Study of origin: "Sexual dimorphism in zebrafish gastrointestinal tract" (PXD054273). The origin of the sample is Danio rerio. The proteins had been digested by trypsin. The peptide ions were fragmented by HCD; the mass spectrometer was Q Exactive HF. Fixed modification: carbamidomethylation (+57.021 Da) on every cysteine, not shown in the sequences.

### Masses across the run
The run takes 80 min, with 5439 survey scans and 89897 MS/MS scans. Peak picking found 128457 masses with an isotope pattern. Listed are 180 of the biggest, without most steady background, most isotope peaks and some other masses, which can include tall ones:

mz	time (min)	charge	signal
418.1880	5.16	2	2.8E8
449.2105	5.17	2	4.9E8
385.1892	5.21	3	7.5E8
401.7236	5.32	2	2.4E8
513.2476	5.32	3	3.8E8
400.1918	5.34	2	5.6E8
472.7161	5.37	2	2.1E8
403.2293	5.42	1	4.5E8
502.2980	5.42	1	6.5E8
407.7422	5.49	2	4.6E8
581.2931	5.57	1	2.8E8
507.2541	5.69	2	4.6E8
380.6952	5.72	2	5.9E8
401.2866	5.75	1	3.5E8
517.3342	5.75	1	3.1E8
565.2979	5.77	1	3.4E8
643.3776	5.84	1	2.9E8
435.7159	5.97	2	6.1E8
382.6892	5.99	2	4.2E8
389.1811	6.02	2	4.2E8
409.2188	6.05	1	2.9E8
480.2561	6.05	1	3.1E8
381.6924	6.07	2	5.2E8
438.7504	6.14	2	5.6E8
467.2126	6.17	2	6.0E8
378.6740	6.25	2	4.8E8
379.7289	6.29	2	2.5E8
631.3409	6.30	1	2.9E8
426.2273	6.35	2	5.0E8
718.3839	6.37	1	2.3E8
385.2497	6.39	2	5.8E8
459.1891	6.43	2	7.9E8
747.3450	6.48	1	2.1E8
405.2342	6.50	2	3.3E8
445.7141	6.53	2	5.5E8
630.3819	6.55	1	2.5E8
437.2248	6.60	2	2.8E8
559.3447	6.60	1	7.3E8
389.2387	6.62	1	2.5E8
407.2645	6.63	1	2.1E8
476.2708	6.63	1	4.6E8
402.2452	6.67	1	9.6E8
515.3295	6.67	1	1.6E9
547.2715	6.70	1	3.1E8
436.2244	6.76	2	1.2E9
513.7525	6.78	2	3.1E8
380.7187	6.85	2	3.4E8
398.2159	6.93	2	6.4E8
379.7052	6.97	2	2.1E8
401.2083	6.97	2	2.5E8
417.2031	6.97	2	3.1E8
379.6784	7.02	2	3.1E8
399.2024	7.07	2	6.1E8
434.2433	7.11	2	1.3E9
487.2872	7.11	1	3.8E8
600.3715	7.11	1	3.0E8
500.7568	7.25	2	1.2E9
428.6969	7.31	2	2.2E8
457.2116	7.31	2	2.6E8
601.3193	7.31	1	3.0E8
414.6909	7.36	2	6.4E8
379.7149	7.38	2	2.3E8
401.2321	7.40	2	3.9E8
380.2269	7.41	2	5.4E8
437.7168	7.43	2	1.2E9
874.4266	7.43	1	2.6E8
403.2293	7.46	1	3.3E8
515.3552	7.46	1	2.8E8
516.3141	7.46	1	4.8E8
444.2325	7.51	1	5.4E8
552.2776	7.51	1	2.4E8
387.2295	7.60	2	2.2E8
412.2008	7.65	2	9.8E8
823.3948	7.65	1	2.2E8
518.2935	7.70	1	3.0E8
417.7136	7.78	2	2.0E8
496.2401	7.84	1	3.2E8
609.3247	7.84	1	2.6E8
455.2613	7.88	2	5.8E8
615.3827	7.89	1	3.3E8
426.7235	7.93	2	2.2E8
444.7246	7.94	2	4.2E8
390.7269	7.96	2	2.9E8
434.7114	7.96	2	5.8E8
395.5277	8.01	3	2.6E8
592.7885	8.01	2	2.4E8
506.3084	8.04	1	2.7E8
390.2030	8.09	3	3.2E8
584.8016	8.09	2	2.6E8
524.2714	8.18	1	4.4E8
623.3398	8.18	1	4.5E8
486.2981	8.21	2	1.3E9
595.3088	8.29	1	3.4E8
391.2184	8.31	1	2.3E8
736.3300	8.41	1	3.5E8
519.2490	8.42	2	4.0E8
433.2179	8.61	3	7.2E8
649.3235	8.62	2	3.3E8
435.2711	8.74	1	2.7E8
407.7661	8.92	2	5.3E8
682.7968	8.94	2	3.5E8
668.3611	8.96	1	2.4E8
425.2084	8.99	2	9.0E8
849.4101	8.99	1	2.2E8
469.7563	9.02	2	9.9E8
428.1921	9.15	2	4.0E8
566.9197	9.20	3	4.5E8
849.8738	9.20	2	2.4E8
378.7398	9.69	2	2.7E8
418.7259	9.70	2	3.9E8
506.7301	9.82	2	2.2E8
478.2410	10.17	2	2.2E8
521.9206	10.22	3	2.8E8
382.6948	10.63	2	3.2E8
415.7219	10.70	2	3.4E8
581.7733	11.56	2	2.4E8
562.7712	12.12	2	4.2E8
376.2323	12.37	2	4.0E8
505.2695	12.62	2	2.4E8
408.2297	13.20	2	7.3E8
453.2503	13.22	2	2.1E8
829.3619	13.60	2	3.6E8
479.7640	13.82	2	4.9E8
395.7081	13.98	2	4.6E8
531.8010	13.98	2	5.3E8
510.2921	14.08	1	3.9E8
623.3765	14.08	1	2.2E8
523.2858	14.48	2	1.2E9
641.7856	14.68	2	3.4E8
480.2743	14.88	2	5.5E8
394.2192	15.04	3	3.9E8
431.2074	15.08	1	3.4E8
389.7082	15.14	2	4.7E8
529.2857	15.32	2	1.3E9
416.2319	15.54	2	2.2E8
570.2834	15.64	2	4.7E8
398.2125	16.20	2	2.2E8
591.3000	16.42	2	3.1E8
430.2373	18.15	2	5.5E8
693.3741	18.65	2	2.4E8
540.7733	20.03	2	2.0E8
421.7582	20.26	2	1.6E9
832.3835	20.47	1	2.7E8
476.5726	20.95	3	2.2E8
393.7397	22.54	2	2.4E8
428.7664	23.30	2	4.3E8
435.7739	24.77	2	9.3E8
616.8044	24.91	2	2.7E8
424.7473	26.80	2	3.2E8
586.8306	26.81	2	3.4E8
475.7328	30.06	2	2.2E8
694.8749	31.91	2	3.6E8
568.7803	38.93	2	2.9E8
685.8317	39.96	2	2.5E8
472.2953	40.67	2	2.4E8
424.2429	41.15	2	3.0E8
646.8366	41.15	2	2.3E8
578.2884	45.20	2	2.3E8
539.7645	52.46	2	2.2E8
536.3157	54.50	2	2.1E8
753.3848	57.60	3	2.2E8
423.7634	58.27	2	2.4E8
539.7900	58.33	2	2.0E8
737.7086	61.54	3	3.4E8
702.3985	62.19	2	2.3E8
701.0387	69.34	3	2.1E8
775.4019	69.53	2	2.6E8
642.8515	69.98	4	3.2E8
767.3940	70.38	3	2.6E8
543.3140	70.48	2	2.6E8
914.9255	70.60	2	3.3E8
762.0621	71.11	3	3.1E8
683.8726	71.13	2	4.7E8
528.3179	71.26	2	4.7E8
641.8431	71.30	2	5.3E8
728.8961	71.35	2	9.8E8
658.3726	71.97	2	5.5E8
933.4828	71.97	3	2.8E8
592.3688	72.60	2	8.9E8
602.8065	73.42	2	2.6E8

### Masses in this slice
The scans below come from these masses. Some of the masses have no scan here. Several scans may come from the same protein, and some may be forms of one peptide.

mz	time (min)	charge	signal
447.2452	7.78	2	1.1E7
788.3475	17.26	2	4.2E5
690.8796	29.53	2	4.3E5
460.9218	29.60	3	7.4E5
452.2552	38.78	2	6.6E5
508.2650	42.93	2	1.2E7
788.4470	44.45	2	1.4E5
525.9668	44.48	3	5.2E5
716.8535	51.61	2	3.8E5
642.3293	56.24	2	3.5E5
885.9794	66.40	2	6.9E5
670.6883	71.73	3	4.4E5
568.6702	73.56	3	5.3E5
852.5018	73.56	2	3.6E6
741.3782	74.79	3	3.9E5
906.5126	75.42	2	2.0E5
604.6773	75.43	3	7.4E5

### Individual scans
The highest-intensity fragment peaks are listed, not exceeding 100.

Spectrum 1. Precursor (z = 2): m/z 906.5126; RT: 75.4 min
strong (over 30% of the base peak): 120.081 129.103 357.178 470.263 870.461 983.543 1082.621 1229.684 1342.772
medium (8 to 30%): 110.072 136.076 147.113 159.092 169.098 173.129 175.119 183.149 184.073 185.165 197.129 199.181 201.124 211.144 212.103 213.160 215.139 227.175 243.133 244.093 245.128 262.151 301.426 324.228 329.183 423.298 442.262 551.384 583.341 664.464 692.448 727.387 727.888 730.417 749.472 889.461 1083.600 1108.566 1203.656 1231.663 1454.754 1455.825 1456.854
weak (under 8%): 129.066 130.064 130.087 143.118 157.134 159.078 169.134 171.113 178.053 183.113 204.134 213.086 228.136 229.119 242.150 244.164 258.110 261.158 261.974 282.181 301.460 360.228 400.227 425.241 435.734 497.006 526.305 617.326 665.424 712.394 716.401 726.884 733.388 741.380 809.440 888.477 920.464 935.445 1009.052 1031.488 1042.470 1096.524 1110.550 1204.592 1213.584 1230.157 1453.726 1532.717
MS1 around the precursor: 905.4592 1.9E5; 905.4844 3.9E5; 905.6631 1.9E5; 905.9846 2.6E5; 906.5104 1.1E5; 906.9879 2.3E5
Identified fragments:
mz,ion
110.072,immonium H
120.081,immonium F
129.066,b_2
175.119,y_1
183.149,internal IP-CO
185.165,internal VI-CO
199.181,internal IL-CO
201.124,internal DI-CO
211.144,internal IP
213.160,internal VI
227.175,internal IL
229.119,internal DI
244.093,b_3
245.128,y_2-NH3
262.151,y_2
329.183,a_4
357.178,b_4
360.228,internal IFV
470.263,b_5
583.341,b_6
730.417,b_7
870.461,y_7
983.543,y_8
1082.621,y_9
1229.684,y_10
1342.772,y_11
Ranking:
  GADILIFVIPHQFVSR (confident, 99%)
Protein: Glycerol-3-phosphate dehydrogenase [NAD(+)] (gpd1b, Q7T1E0)

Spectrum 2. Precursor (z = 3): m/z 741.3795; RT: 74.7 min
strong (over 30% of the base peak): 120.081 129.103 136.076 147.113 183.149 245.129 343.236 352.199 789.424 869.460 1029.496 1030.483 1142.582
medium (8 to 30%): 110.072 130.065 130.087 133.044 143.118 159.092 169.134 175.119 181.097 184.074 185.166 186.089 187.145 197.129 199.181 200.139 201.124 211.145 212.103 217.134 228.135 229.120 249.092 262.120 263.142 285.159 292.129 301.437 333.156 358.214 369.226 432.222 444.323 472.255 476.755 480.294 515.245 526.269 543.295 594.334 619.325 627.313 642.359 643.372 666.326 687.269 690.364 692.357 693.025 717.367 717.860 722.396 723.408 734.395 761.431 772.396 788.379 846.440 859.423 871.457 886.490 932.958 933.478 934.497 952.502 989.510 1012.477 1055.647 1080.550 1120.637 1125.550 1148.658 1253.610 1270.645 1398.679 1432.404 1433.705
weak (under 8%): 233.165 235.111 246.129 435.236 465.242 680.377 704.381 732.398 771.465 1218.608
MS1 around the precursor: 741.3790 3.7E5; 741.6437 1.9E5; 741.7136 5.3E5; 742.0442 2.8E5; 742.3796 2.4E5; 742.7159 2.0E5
Identified fragments:
mz,ion
110.072,immonium H
120.081,immonium F
129.103,y_1-H2O
130.087,y_1-NH3
133.044,immonium C(cam)
136.076,immonium Y
147.113,y_1
169.134,internal PV-CO
183.149,internal PL-CO
186.089,internal NA
197.129,internal PV
211.145,internal PL
217.134,a_2
245.129,b_2
262.120,internal FN
263.142,internal VY
285.159,internal NAV
292.129,internal YQ
333.156,internal FNA
343.236,y_3
358.214,b_3
432.222,internal FNAV
435.236,y_7²⁺
472.255,internal PLFN
480.294,y_4
515.245,y_8²⁺
543.295,internal PLFNA
594.334,y_5
619.325,b_5
627.313,y_10-NH3²⁺
642.359,internal PLFNAV
690.364,b_6
692.357,y_17³⁺
717.367,y_11²⁺
722.396,y_6
761.431,a_7
772.396,b_7-NH3
789.424,b_7
859.423,y_14²⁺
869.460,y_7
932.958,y_15²⁺
934.497,b_8-H2O
952.502,b_8
989.510,y_16²⁺
1012.477,y_8-NH3
1029.496,y_8
1080.550,b_9
1125.550,y_9-NH3
1142.582,y_9
1253.610,y_10-NH3
1270.645,y_10
1433.705,y_11
Ranking:
  FPLFNAVYQICFQNHPVK (confident, 99%)
Protein: Glycerol-3-phosphate dehydrogenase [NAD(+)] (gpd1b, Q7T1E0)

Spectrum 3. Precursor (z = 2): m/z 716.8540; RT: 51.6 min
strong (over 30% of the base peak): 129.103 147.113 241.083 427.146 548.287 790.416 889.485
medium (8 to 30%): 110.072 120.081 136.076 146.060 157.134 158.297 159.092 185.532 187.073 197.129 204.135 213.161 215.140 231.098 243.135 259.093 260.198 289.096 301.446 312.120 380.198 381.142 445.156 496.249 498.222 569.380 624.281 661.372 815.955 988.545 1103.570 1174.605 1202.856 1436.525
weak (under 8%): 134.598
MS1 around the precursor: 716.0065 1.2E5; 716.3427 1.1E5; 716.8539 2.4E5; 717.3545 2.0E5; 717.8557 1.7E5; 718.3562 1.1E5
Identified fragments:
mz,ion
129.103,y_1-H2O
147.113,y_1
187.073,internal AD
215.140,internal EI-CO
231.098,a_2
241.083,b_2-H2O
243.135,internal EI
259.093,b_2
260.198,y_2
289.096,internal CGA
312.120,b_3-H2O
427.146,b_4-H2O
445.156,b_4
548.287,y_5
661.372,y_6
790.416,y_7
889.485,y_8
988.545,y_9
1103.570,y_10
Ranking:
  EEADVVEICGALK (confident, 99%)
Protein: Glycerol-3-phosphate dehydrogenase [NAD(+)] (gpd1b, Q7T1E0)

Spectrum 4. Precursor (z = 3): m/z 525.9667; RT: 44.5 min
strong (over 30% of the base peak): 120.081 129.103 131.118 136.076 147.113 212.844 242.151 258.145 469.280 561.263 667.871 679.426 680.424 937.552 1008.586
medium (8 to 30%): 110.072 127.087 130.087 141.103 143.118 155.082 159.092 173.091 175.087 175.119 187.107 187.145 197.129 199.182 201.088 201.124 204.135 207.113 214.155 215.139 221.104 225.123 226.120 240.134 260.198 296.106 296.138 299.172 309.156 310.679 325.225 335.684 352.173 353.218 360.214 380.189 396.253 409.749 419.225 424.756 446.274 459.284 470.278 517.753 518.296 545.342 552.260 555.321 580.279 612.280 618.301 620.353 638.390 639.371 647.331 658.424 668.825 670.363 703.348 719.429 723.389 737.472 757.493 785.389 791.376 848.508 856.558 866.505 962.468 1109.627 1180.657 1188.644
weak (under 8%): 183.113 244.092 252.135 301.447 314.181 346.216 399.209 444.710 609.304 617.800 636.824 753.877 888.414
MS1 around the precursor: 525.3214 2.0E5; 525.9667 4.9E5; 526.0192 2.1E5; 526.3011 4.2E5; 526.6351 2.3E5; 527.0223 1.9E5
Identified fragments:
mz,ion
110.072,immonium H
129.103,y_1-H2O
130.087,y_1-NH3
147.113,y_1
187.145,y_3²⁺
214.155,a_2
225.123,b_2-NH3
226.120,internal GPA
242.151,b_2
260.198,y_2
299.172,b_3
424.756,y_7-H2O²⁺
469.280,y_8²⁺
555.321,y_10²⁺
638.390,y_5
639.371,y_12²⁺
667.871,y_13²⁺
723.389,y_14-NH3²⁺
737.472,y_6
848.508,y_7-H2O
866.505,y_7
937.552,y_8
1008.586,y_9
1109.627,y_10
1180.657,y_11
Ranking:
  LQGPATAAEVHQILK (confident, 99%)
Protein: Glycerol-3-phosphate dehydrogenase [NAD(+)] (gpd1b, Q7T1E0)

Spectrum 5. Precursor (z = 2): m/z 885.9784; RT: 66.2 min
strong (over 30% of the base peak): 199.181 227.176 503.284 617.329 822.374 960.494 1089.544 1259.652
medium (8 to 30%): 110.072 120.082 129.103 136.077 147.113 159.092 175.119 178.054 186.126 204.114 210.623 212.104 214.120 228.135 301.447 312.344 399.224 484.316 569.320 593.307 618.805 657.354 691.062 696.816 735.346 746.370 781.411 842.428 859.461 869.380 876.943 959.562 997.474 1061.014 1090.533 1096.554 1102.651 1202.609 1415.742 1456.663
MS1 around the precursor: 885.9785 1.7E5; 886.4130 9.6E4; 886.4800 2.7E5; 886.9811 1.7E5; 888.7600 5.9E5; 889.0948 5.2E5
Identified fragments:
mz,ion
129.103,y_1-H2O
147.113,y_1
199.181,a_2
212.104,internal NP
214.120,internal GVG
227.176,b_2
399.224,internal LEGV
503.284,y_5
593.307,y_11-NH3²⁺
617.329,y_6
746.370,y_7
842.428,y_8-NH3
859.461,y_8
960.494,y_9
1089.544,y_10
1259.652,y_12
1415.742,y_14
Ranking:
  LLEGVGLETLENPSATK (confident, 99%)
Protein: DnaJ homolog subfamily C member 13 isoform X3 (LOC101887092, A0AC58IT53)

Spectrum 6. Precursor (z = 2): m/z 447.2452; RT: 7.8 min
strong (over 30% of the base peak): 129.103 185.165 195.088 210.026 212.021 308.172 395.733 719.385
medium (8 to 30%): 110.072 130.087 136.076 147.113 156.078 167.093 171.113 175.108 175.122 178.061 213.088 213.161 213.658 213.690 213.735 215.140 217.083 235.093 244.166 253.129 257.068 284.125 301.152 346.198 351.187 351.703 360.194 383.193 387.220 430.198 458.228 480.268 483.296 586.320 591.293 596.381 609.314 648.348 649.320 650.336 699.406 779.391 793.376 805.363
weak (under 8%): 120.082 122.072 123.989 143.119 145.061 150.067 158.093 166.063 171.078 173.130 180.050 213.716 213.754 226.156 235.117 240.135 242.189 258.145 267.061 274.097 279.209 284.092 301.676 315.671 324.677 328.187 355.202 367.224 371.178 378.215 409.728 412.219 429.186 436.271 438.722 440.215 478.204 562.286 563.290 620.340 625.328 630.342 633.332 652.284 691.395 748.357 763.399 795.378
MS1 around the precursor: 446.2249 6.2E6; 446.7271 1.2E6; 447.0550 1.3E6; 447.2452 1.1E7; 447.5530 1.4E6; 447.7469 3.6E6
Identified fragments:
mz,ion
110.072,immonium H
167.093,a_2
175.108,y_2
195.088,b_2
284.125,internal PDA
308.172,b_3
315.671,b_6-H2O²⁺
324.677,b_6²⁺
351.187,b_7-H2O²⁺
360.194,b_7²⁺
383.193,internal PDAV
409.728,b_8²⁺
412.219,internal KPDA
436.271,b_4
440.215,y_5-H2O
458.228,y_5
586.320,y_6
630.342,b_6-H2O
648.348,b_6
691.395,a_7
699.406,y_7
719.385,b_7
Ranking:
  GHIKPDAVG (confident, 99%)
Protein: Glycerol-3-phosphate dehydrogenase [NAD(+)] (gpd1b, Q7T1E0)

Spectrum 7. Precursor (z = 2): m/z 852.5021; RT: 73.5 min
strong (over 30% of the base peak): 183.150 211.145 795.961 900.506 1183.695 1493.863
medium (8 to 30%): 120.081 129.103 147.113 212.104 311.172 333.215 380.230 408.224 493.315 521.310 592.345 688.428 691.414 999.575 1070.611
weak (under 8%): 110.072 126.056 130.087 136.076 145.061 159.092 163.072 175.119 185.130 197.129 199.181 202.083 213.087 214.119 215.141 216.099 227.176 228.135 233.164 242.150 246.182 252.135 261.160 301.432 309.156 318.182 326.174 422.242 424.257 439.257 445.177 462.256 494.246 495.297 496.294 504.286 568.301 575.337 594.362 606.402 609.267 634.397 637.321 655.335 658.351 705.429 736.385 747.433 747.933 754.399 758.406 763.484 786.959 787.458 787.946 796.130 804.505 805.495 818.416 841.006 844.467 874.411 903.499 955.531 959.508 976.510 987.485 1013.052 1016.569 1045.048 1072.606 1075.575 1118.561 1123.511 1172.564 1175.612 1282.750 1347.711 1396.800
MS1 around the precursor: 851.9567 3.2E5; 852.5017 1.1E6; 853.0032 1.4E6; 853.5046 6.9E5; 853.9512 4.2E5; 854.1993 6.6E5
Identified fragments:
mz,ion
129.103,y_1-H2O
130.087,y_1-NH3
147.113,y_1
183.150,a_2
185.130,internal LA
197.129,internal VP
199.181,internal LL-CO
211.145,b_2
212.104,internal PN
213.087,internal PD
214.119,internal NV
227.176,internal LL
246.182,y_2
309.156,internal PPN
311.172,internal PNV
326.174,internal PDL
333.215,y_3
408.224,internal PPNV
422.242,b_4
424.257,internal PNVL
439.257,internal PDLL
462.256,y_4
493.315,a_5
495.297,internal PNVLA
504.286,b_5-NH3
521.310,b_5
568.301,internal PDLLE
575.337,y_5
592.345,y_11²⁺
594.362,internal PNVLAV
606.402,a_6
634.397,b_6
655.335,internal PDLLES
688.428,y_6
705.429,b_7
747.433,y_14²⁺
747.933,y_14²⁺ iso1
786.959,y_15-H2O²⁺
795.961,y_15²⁺
804.505,b_8
900.506,y_8
999.575,y_9
1016.569,b_10
1070.611,y_10
1183.695,y_11
1282.750,y_12
1396.800,y_13
1493.863,y_14
Ranking:
  LPPNVLAVPDLLESVK (confident, 99%)
Protein: Glycerol-3-phosphate dehydrogenase [NAD(+)] (gpd1b, Q7T1E0)

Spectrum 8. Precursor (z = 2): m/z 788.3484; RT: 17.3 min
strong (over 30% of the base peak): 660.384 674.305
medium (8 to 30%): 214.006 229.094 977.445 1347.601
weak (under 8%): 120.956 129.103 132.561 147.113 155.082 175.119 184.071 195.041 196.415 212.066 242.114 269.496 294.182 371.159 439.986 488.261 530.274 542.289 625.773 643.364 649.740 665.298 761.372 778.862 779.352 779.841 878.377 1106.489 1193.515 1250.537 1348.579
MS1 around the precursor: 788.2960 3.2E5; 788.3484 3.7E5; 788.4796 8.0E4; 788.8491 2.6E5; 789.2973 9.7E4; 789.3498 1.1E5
Identified fragments:
mz,ion
129.103,y_1-H2O
147.113,y_1
155.082,internal PG
212.066,b_2-NH3
229.094,b_2
242.114,internal PGS
294.182,y_2
488.261,y_4
625.773,y_11²⁺
665.298,y_12-H2O²⁺
674.305,y_12²⁺
761.372,y_6
779.352,p-H2O²⁺
779.841,p-NH3²⁺
977.445,y_8
1106.489,y_9
1193.515,y_10
1250.537,y_11
1347.601,y_12
Ranking:
  NNPGSESECIGHFK (confident, 99%)
Protein: DnaJ homolog subfamily C member 13 isoform X3 (LOC101887092, A0AC58IT53)

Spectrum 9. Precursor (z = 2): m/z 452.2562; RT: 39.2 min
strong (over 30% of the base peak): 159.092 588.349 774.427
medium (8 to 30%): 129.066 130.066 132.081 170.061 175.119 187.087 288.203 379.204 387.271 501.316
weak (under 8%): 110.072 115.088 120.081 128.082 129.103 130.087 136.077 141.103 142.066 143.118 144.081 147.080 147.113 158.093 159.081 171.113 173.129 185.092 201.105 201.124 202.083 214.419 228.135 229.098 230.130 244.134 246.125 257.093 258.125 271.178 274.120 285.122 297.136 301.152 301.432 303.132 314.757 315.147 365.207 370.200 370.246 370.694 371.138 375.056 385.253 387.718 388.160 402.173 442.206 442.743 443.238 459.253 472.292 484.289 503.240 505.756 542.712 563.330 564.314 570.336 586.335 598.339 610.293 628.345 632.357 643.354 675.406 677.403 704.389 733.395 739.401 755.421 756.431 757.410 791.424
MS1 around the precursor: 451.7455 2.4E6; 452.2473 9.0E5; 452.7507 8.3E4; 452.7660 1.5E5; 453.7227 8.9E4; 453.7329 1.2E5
Identified fragments:
mz,ion
120.081,immonium F
158.093,y_1-NH3
175.119,y_1
187.087,b_2-H2O
228.135,y_4-NH3²⁺
271.178,y_2-NH3
288.203,y_2
385.253,y_3
472.292,y_4
586.335,y_5
739.401,y_7-NH3
756.431,y_7
Ranking:
  FGINSPLR (fairly confident, 90%)
Protein: RING finger protein 148 isoform X1 (rnf128b, A0A8M9Q025)
Probable second peptide in the scan: GAWSNVLR/2 at m/z 451.75, with b_2 129.066, b_3 315.147, y_3 387.271, y_4 501.316, y_5 588.349, y_6 774.427

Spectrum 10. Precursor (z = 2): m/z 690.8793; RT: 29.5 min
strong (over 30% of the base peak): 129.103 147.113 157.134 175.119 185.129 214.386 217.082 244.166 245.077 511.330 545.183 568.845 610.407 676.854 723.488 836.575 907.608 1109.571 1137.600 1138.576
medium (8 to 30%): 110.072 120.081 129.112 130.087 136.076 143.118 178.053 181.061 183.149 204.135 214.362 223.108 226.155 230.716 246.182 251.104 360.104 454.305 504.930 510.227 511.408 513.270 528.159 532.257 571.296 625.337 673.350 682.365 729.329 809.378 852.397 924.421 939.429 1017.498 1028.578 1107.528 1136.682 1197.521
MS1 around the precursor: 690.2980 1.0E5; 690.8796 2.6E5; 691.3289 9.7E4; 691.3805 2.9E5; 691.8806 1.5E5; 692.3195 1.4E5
Identified fragments:
mz,ion
129.103,y_1-H2O
130.087,y_1-NH3
147.113,y_1
157.134,internal AI-CO
185.129,internal AI
217.082,a_2
226.155,y_2-H2O
244.166,y_2
245.077,b_2
360.104,b_3
454.305,y_4
511.330,y_9²⁺
528.159,b_5-NH3
545.183,b_5
568.845,y_10²⁺
610.407,y_5
682.365,p-NH3²⁺
723.488,y_6
836.575,y_7
907.608,y_8
1136.682,y_10
1137.600,b_10
Ranking:
  DEDNAIIRPLPK (confident, 99%)
Protein: DnaJ homolog subfamily C member 13 isoform X3 (LOC101887092, A0AC58IT53)

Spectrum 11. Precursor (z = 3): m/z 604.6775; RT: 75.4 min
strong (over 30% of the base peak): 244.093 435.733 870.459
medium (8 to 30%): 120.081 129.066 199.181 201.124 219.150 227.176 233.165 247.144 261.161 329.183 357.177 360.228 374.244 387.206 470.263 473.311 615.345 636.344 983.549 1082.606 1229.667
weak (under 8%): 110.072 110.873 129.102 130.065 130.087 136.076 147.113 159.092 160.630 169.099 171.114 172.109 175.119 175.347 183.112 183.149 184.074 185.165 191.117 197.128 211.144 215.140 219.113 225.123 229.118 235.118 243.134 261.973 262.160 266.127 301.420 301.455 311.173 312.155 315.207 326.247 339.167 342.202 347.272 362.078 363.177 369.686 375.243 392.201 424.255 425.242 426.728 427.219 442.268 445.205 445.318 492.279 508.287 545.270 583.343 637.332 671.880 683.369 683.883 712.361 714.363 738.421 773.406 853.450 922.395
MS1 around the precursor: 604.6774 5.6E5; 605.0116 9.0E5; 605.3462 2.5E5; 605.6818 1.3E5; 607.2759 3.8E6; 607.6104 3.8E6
The same neutral mass as scan 1, in a different charge state and at about the same time. Shared peaks include that scan's b_4, b_5, b_6, y_1, y_7, y_8, y_9 and y_10.
Identified fragments:
mz,ion
110.072,immonium H
120.081,immonium F
129.066,b_2
172.109,y_3-H2O²⁺
175.119,y_1
183.149,internal IP-CO
199.181,internal IL-CO
201.124,internal DI-CO
211.144,internal IP
219.150,internal FV-CO
227.176,internal IL
229.118,internal DI
233.165,internal IF-CO
235.118,internal PH
244.093,b_3
247.144,internal FV
261.161,internal IF
266.127,internal HQ
329.183,a_4
339.167,b_4-H2O
342.202,internal DIL
357.177,b_4
360.228,internal IFV
363.177,internal PHQ
374.244,internal LIF
387.206,y_6²⁺
426.728,y_7-H2O²⁺
427.219,y_7-NH3²⁺
435.733,y_7²⁺
442.268,a_5
470.263,b_5
473.311,internal LIFV
492.279,y_8²⁺
508.287,y_4
583.343,b_6
615.345,y_10²⁺
636.344,y_5
671.880,y_11²⁺
773.406,y_6
870.459,y_7
983.549,y_8
1082.606,y_9
1229.667,y_10
Ranking:
  GADILIFVIPHQFVSR (confident, 99%)
Protein: Glycerol-3-phosphate dehydrogenase [NAD(+)] (gpd1b, Q7T1E0)

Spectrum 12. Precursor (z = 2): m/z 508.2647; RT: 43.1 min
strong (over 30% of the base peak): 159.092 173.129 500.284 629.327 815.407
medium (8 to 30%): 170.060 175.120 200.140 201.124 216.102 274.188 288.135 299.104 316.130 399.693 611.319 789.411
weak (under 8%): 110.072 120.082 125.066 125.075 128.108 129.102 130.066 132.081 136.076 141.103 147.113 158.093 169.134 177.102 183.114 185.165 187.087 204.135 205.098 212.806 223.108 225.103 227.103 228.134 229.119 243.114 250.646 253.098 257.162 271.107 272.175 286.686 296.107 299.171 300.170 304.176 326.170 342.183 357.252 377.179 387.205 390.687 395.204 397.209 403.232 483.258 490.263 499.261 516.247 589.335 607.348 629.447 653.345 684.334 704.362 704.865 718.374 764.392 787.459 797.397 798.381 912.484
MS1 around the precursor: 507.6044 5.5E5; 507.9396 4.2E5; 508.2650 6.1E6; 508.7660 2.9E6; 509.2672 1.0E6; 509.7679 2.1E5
Identified fragments:
mz,ion
158.093,y_1-NH3
159.092,immonium W
173.129,a_2
175.120,y_1
183.114,b_2-H2O
201.124,b_2
227.103,internal PE
229.119,internal EV
250.646,y_4²⁺
288.135,internal WE-CO
316.130,internal WE
326.170,internal EVP
387.205,b_3
399.693,y_6-NH3²⁺
483.258,y_4-NH3
499.261,p-H2O²⁺
500.284,y_4
516.247,b_4
611.319,y_5-H2O
629.327,y_5
797.397,y_6-H2O
798.381,y_6-NH3
815.407,y_6
Ranking:
  TVWEVPER (leaning, 80%)
  TVWEPVER (doubtful, 10%)
Protein: mitogen-activated protein kinase (mapk11, Q6IQ84), if the peptide is right

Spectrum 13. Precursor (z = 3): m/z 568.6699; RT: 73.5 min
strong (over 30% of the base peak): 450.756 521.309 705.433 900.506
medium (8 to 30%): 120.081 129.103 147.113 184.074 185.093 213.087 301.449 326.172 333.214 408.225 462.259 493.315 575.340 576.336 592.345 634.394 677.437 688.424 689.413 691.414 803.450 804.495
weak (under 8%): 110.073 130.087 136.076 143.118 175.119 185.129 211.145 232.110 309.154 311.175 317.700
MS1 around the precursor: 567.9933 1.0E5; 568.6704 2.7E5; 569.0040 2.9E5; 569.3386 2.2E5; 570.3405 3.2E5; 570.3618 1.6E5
The same neutral mass as scan 7, at another charge and at about the same time. Shared peaks include scan 7's b_8, y_1, y_3, y_4, y_5, y_6, y_8 and y_11²⁺.
Identified fragments:
mz,ion
129.103,y_1-H2O
130.087,y_1-NH3
147.113,y_1
185.093,internal PD-CO
185.129,internal LA
211.145,b_2
213.087,internal PD
309.154,internal PPN
326.172,internal PDL
333.214,y_3
408.225,internal PPNV
450.756,y_8²⁺
462.259,y_4
493.315,a_5
521.309,b_5
575.340,y_5
592.345,y_11²⁺
634.394,b_6
677.437,a_7
688.424,y_6
705.433,b_7
803.450,y_7
804.495,b_8
900.506,y_8
Ranking:
  LPPNVLAVPDLLESVK (confident, 99%)
Protein: Glycerol-3-phosphate dehydrogenase [NAD(+)] (gpd1b, Q7T1E0)

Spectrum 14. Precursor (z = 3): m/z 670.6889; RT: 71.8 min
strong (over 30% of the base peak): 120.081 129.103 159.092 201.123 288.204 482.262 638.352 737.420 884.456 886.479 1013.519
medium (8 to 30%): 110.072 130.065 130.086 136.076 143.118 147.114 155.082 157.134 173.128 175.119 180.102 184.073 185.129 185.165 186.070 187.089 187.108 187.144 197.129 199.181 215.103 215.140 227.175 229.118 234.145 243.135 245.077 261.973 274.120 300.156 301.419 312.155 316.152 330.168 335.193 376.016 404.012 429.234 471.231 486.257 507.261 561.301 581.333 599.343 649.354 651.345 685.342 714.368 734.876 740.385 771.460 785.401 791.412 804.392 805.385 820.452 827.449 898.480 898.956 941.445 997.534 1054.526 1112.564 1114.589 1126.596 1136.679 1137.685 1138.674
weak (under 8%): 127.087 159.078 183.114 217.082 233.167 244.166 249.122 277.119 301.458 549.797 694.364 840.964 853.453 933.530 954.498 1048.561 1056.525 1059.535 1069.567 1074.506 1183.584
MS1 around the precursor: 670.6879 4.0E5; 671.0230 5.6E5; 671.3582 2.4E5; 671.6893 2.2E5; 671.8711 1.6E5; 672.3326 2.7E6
Identified fragments:
mz,ion
120.081,immonium F
129.103,y_1-H2O
130.086,y_1-NH3
147.114,y_1
159.092,y_3-H2O²⁺
234.145,y_2
300.156,internal DLA
335.193,y_3
482.262,y_4
486.257,b_4
507.261,b_9²⁺
581.333,y_5
599.343,b_5
638.352,y_6
649.354,p-CH4SO³⁺
714.368,b_6
737.420,y_7
820.452,y_8-CH4SO
827.449,b_7
884.456,y_8
898.480,b_8
997.534,y_9
1013.519,b_9
1112.564,y_10
1126.596,b_10
Ranking:
  LKDEIDLADLM[Oxidation]VGVFTSK (confident, 99%)
Protein: Apoptosis-associated speck-like protein containing a CARD (pycard, Q9I9N6)

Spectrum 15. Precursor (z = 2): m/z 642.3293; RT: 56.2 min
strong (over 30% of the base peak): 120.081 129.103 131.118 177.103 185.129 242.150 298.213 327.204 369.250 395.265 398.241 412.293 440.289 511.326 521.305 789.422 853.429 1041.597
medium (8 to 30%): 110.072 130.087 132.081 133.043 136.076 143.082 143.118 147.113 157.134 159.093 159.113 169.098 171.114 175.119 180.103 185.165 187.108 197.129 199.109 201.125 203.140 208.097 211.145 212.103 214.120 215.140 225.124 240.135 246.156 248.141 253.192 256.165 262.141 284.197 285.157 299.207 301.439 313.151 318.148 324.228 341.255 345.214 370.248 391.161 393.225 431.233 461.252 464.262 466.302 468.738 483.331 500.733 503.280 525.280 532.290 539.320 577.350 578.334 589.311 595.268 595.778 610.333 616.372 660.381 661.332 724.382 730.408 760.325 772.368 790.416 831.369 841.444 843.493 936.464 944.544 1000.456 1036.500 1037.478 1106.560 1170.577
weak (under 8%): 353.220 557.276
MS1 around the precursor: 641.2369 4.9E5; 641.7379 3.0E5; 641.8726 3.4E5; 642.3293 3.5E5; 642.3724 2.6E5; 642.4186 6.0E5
Identified fragments:
mz,ion
120.081,immonium F
143.118,a_2
171.114,b_2
175.119,y_1
246.156,y_2
284.197,b_3
393.225,y_3
431.233,b_4
464.262,y_4
468.738,y_8-CH4SO²⁺
500.733,y_8²⁺
525.280,y_9-CH4SO²⁺
557.276,y_9²⁺
577.350,y_5
610.333,p-CH4SO²⁺
660.381,y_6-CH4SO
724.382,y_6
789.422,y_7-CH4SO
853.429,y_7
936.464,y_8-CH4SO
1000.456,y_8
1106.560,y_10-CH4SO
Ranking:
  LGLM[Oxidation]EM[Oxidation]IAFAR (confident, 99%)
Protein: Glycerol-3-phosphate dehydrogenase [NAD(+)] (gpd1b, Q7T1E0)

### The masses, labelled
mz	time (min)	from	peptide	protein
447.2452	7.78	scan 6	GHIKPDAVG	gpd1b
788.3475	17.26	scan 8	NNPGSESECIGHFK	DnaJ homolog subfamily C member 13 isoform X3 (A0AC58IT53)
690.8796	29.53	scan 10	DEDNAIIRPLPK	DnaJ homolog subfamily C member 13 isoform X3 (A0AC58IT53)
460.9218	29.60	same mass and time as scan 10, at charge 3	DEDNAIIRPLPK	DnaJ homolog subfamily C member 13 isoform X3 (A0AC58IT53)
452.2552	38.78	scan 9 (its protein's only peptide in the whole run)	FGINSPLR	rnf128b (rests on one peptide)
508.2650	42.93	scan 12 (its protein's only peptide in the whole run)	TVWEVPER (uncertain)	mapk11, if the peptide is right (rests on one peptide)
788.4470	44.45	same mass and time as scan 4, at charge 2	LQGPATAAEVHQILK	gpd1b
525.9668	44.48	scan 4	LQGPATAAEVHQILK	gpd1b
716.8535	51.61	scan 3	EEADVVEICGALK	gpd1b
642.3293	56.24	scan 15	LGLM[Oxidation]EM[Oxidation]IAFAR	gpd1b
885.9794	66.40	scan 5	LLEGVGLETLENPSATK	DnaJ homolog subfamily C member 13 isoform X3 (A0AC58IT53)
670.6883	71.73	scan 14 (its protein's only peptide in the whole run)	LKDEIDLADLM[Oxidation]VGVFTSK	pycard (rests on one peptide)
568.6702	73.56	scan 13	LPPNVLAVPDLLESVK	gpd1b
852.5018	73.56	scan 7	LPPNVLAVPDLLESVK	gpd1b
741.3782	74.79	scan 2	FPLFNAVYQICFQNHPVK	gpd1b
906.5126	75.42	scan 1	GADILIFVIPHQFVSR	gpd1b
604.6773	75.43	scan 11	GADILIFVIPHQFVSR	gpd1b

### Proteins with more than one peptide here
- Scans 1, 2, 3, 4, 6, 7, 11, 13 and 15: 7 peptides of Glycerol-3-phosphate dehydrogenase [NAD(+)] (gpd1b, Q7T1E0). These scans cover residues 69-100, 107-115, 192-204, 230-240, 298-312 and 320-337 of its 350 residues.
- Scans 5, 8 and 10: 3 peptides of DnaJ homolog subfamily C member 13 isoform X3 (LOC101887092, A0AC58IT53). These scans cover residues 1081-1092, 1817-1830 and 2195-2211 of its 2295 residues.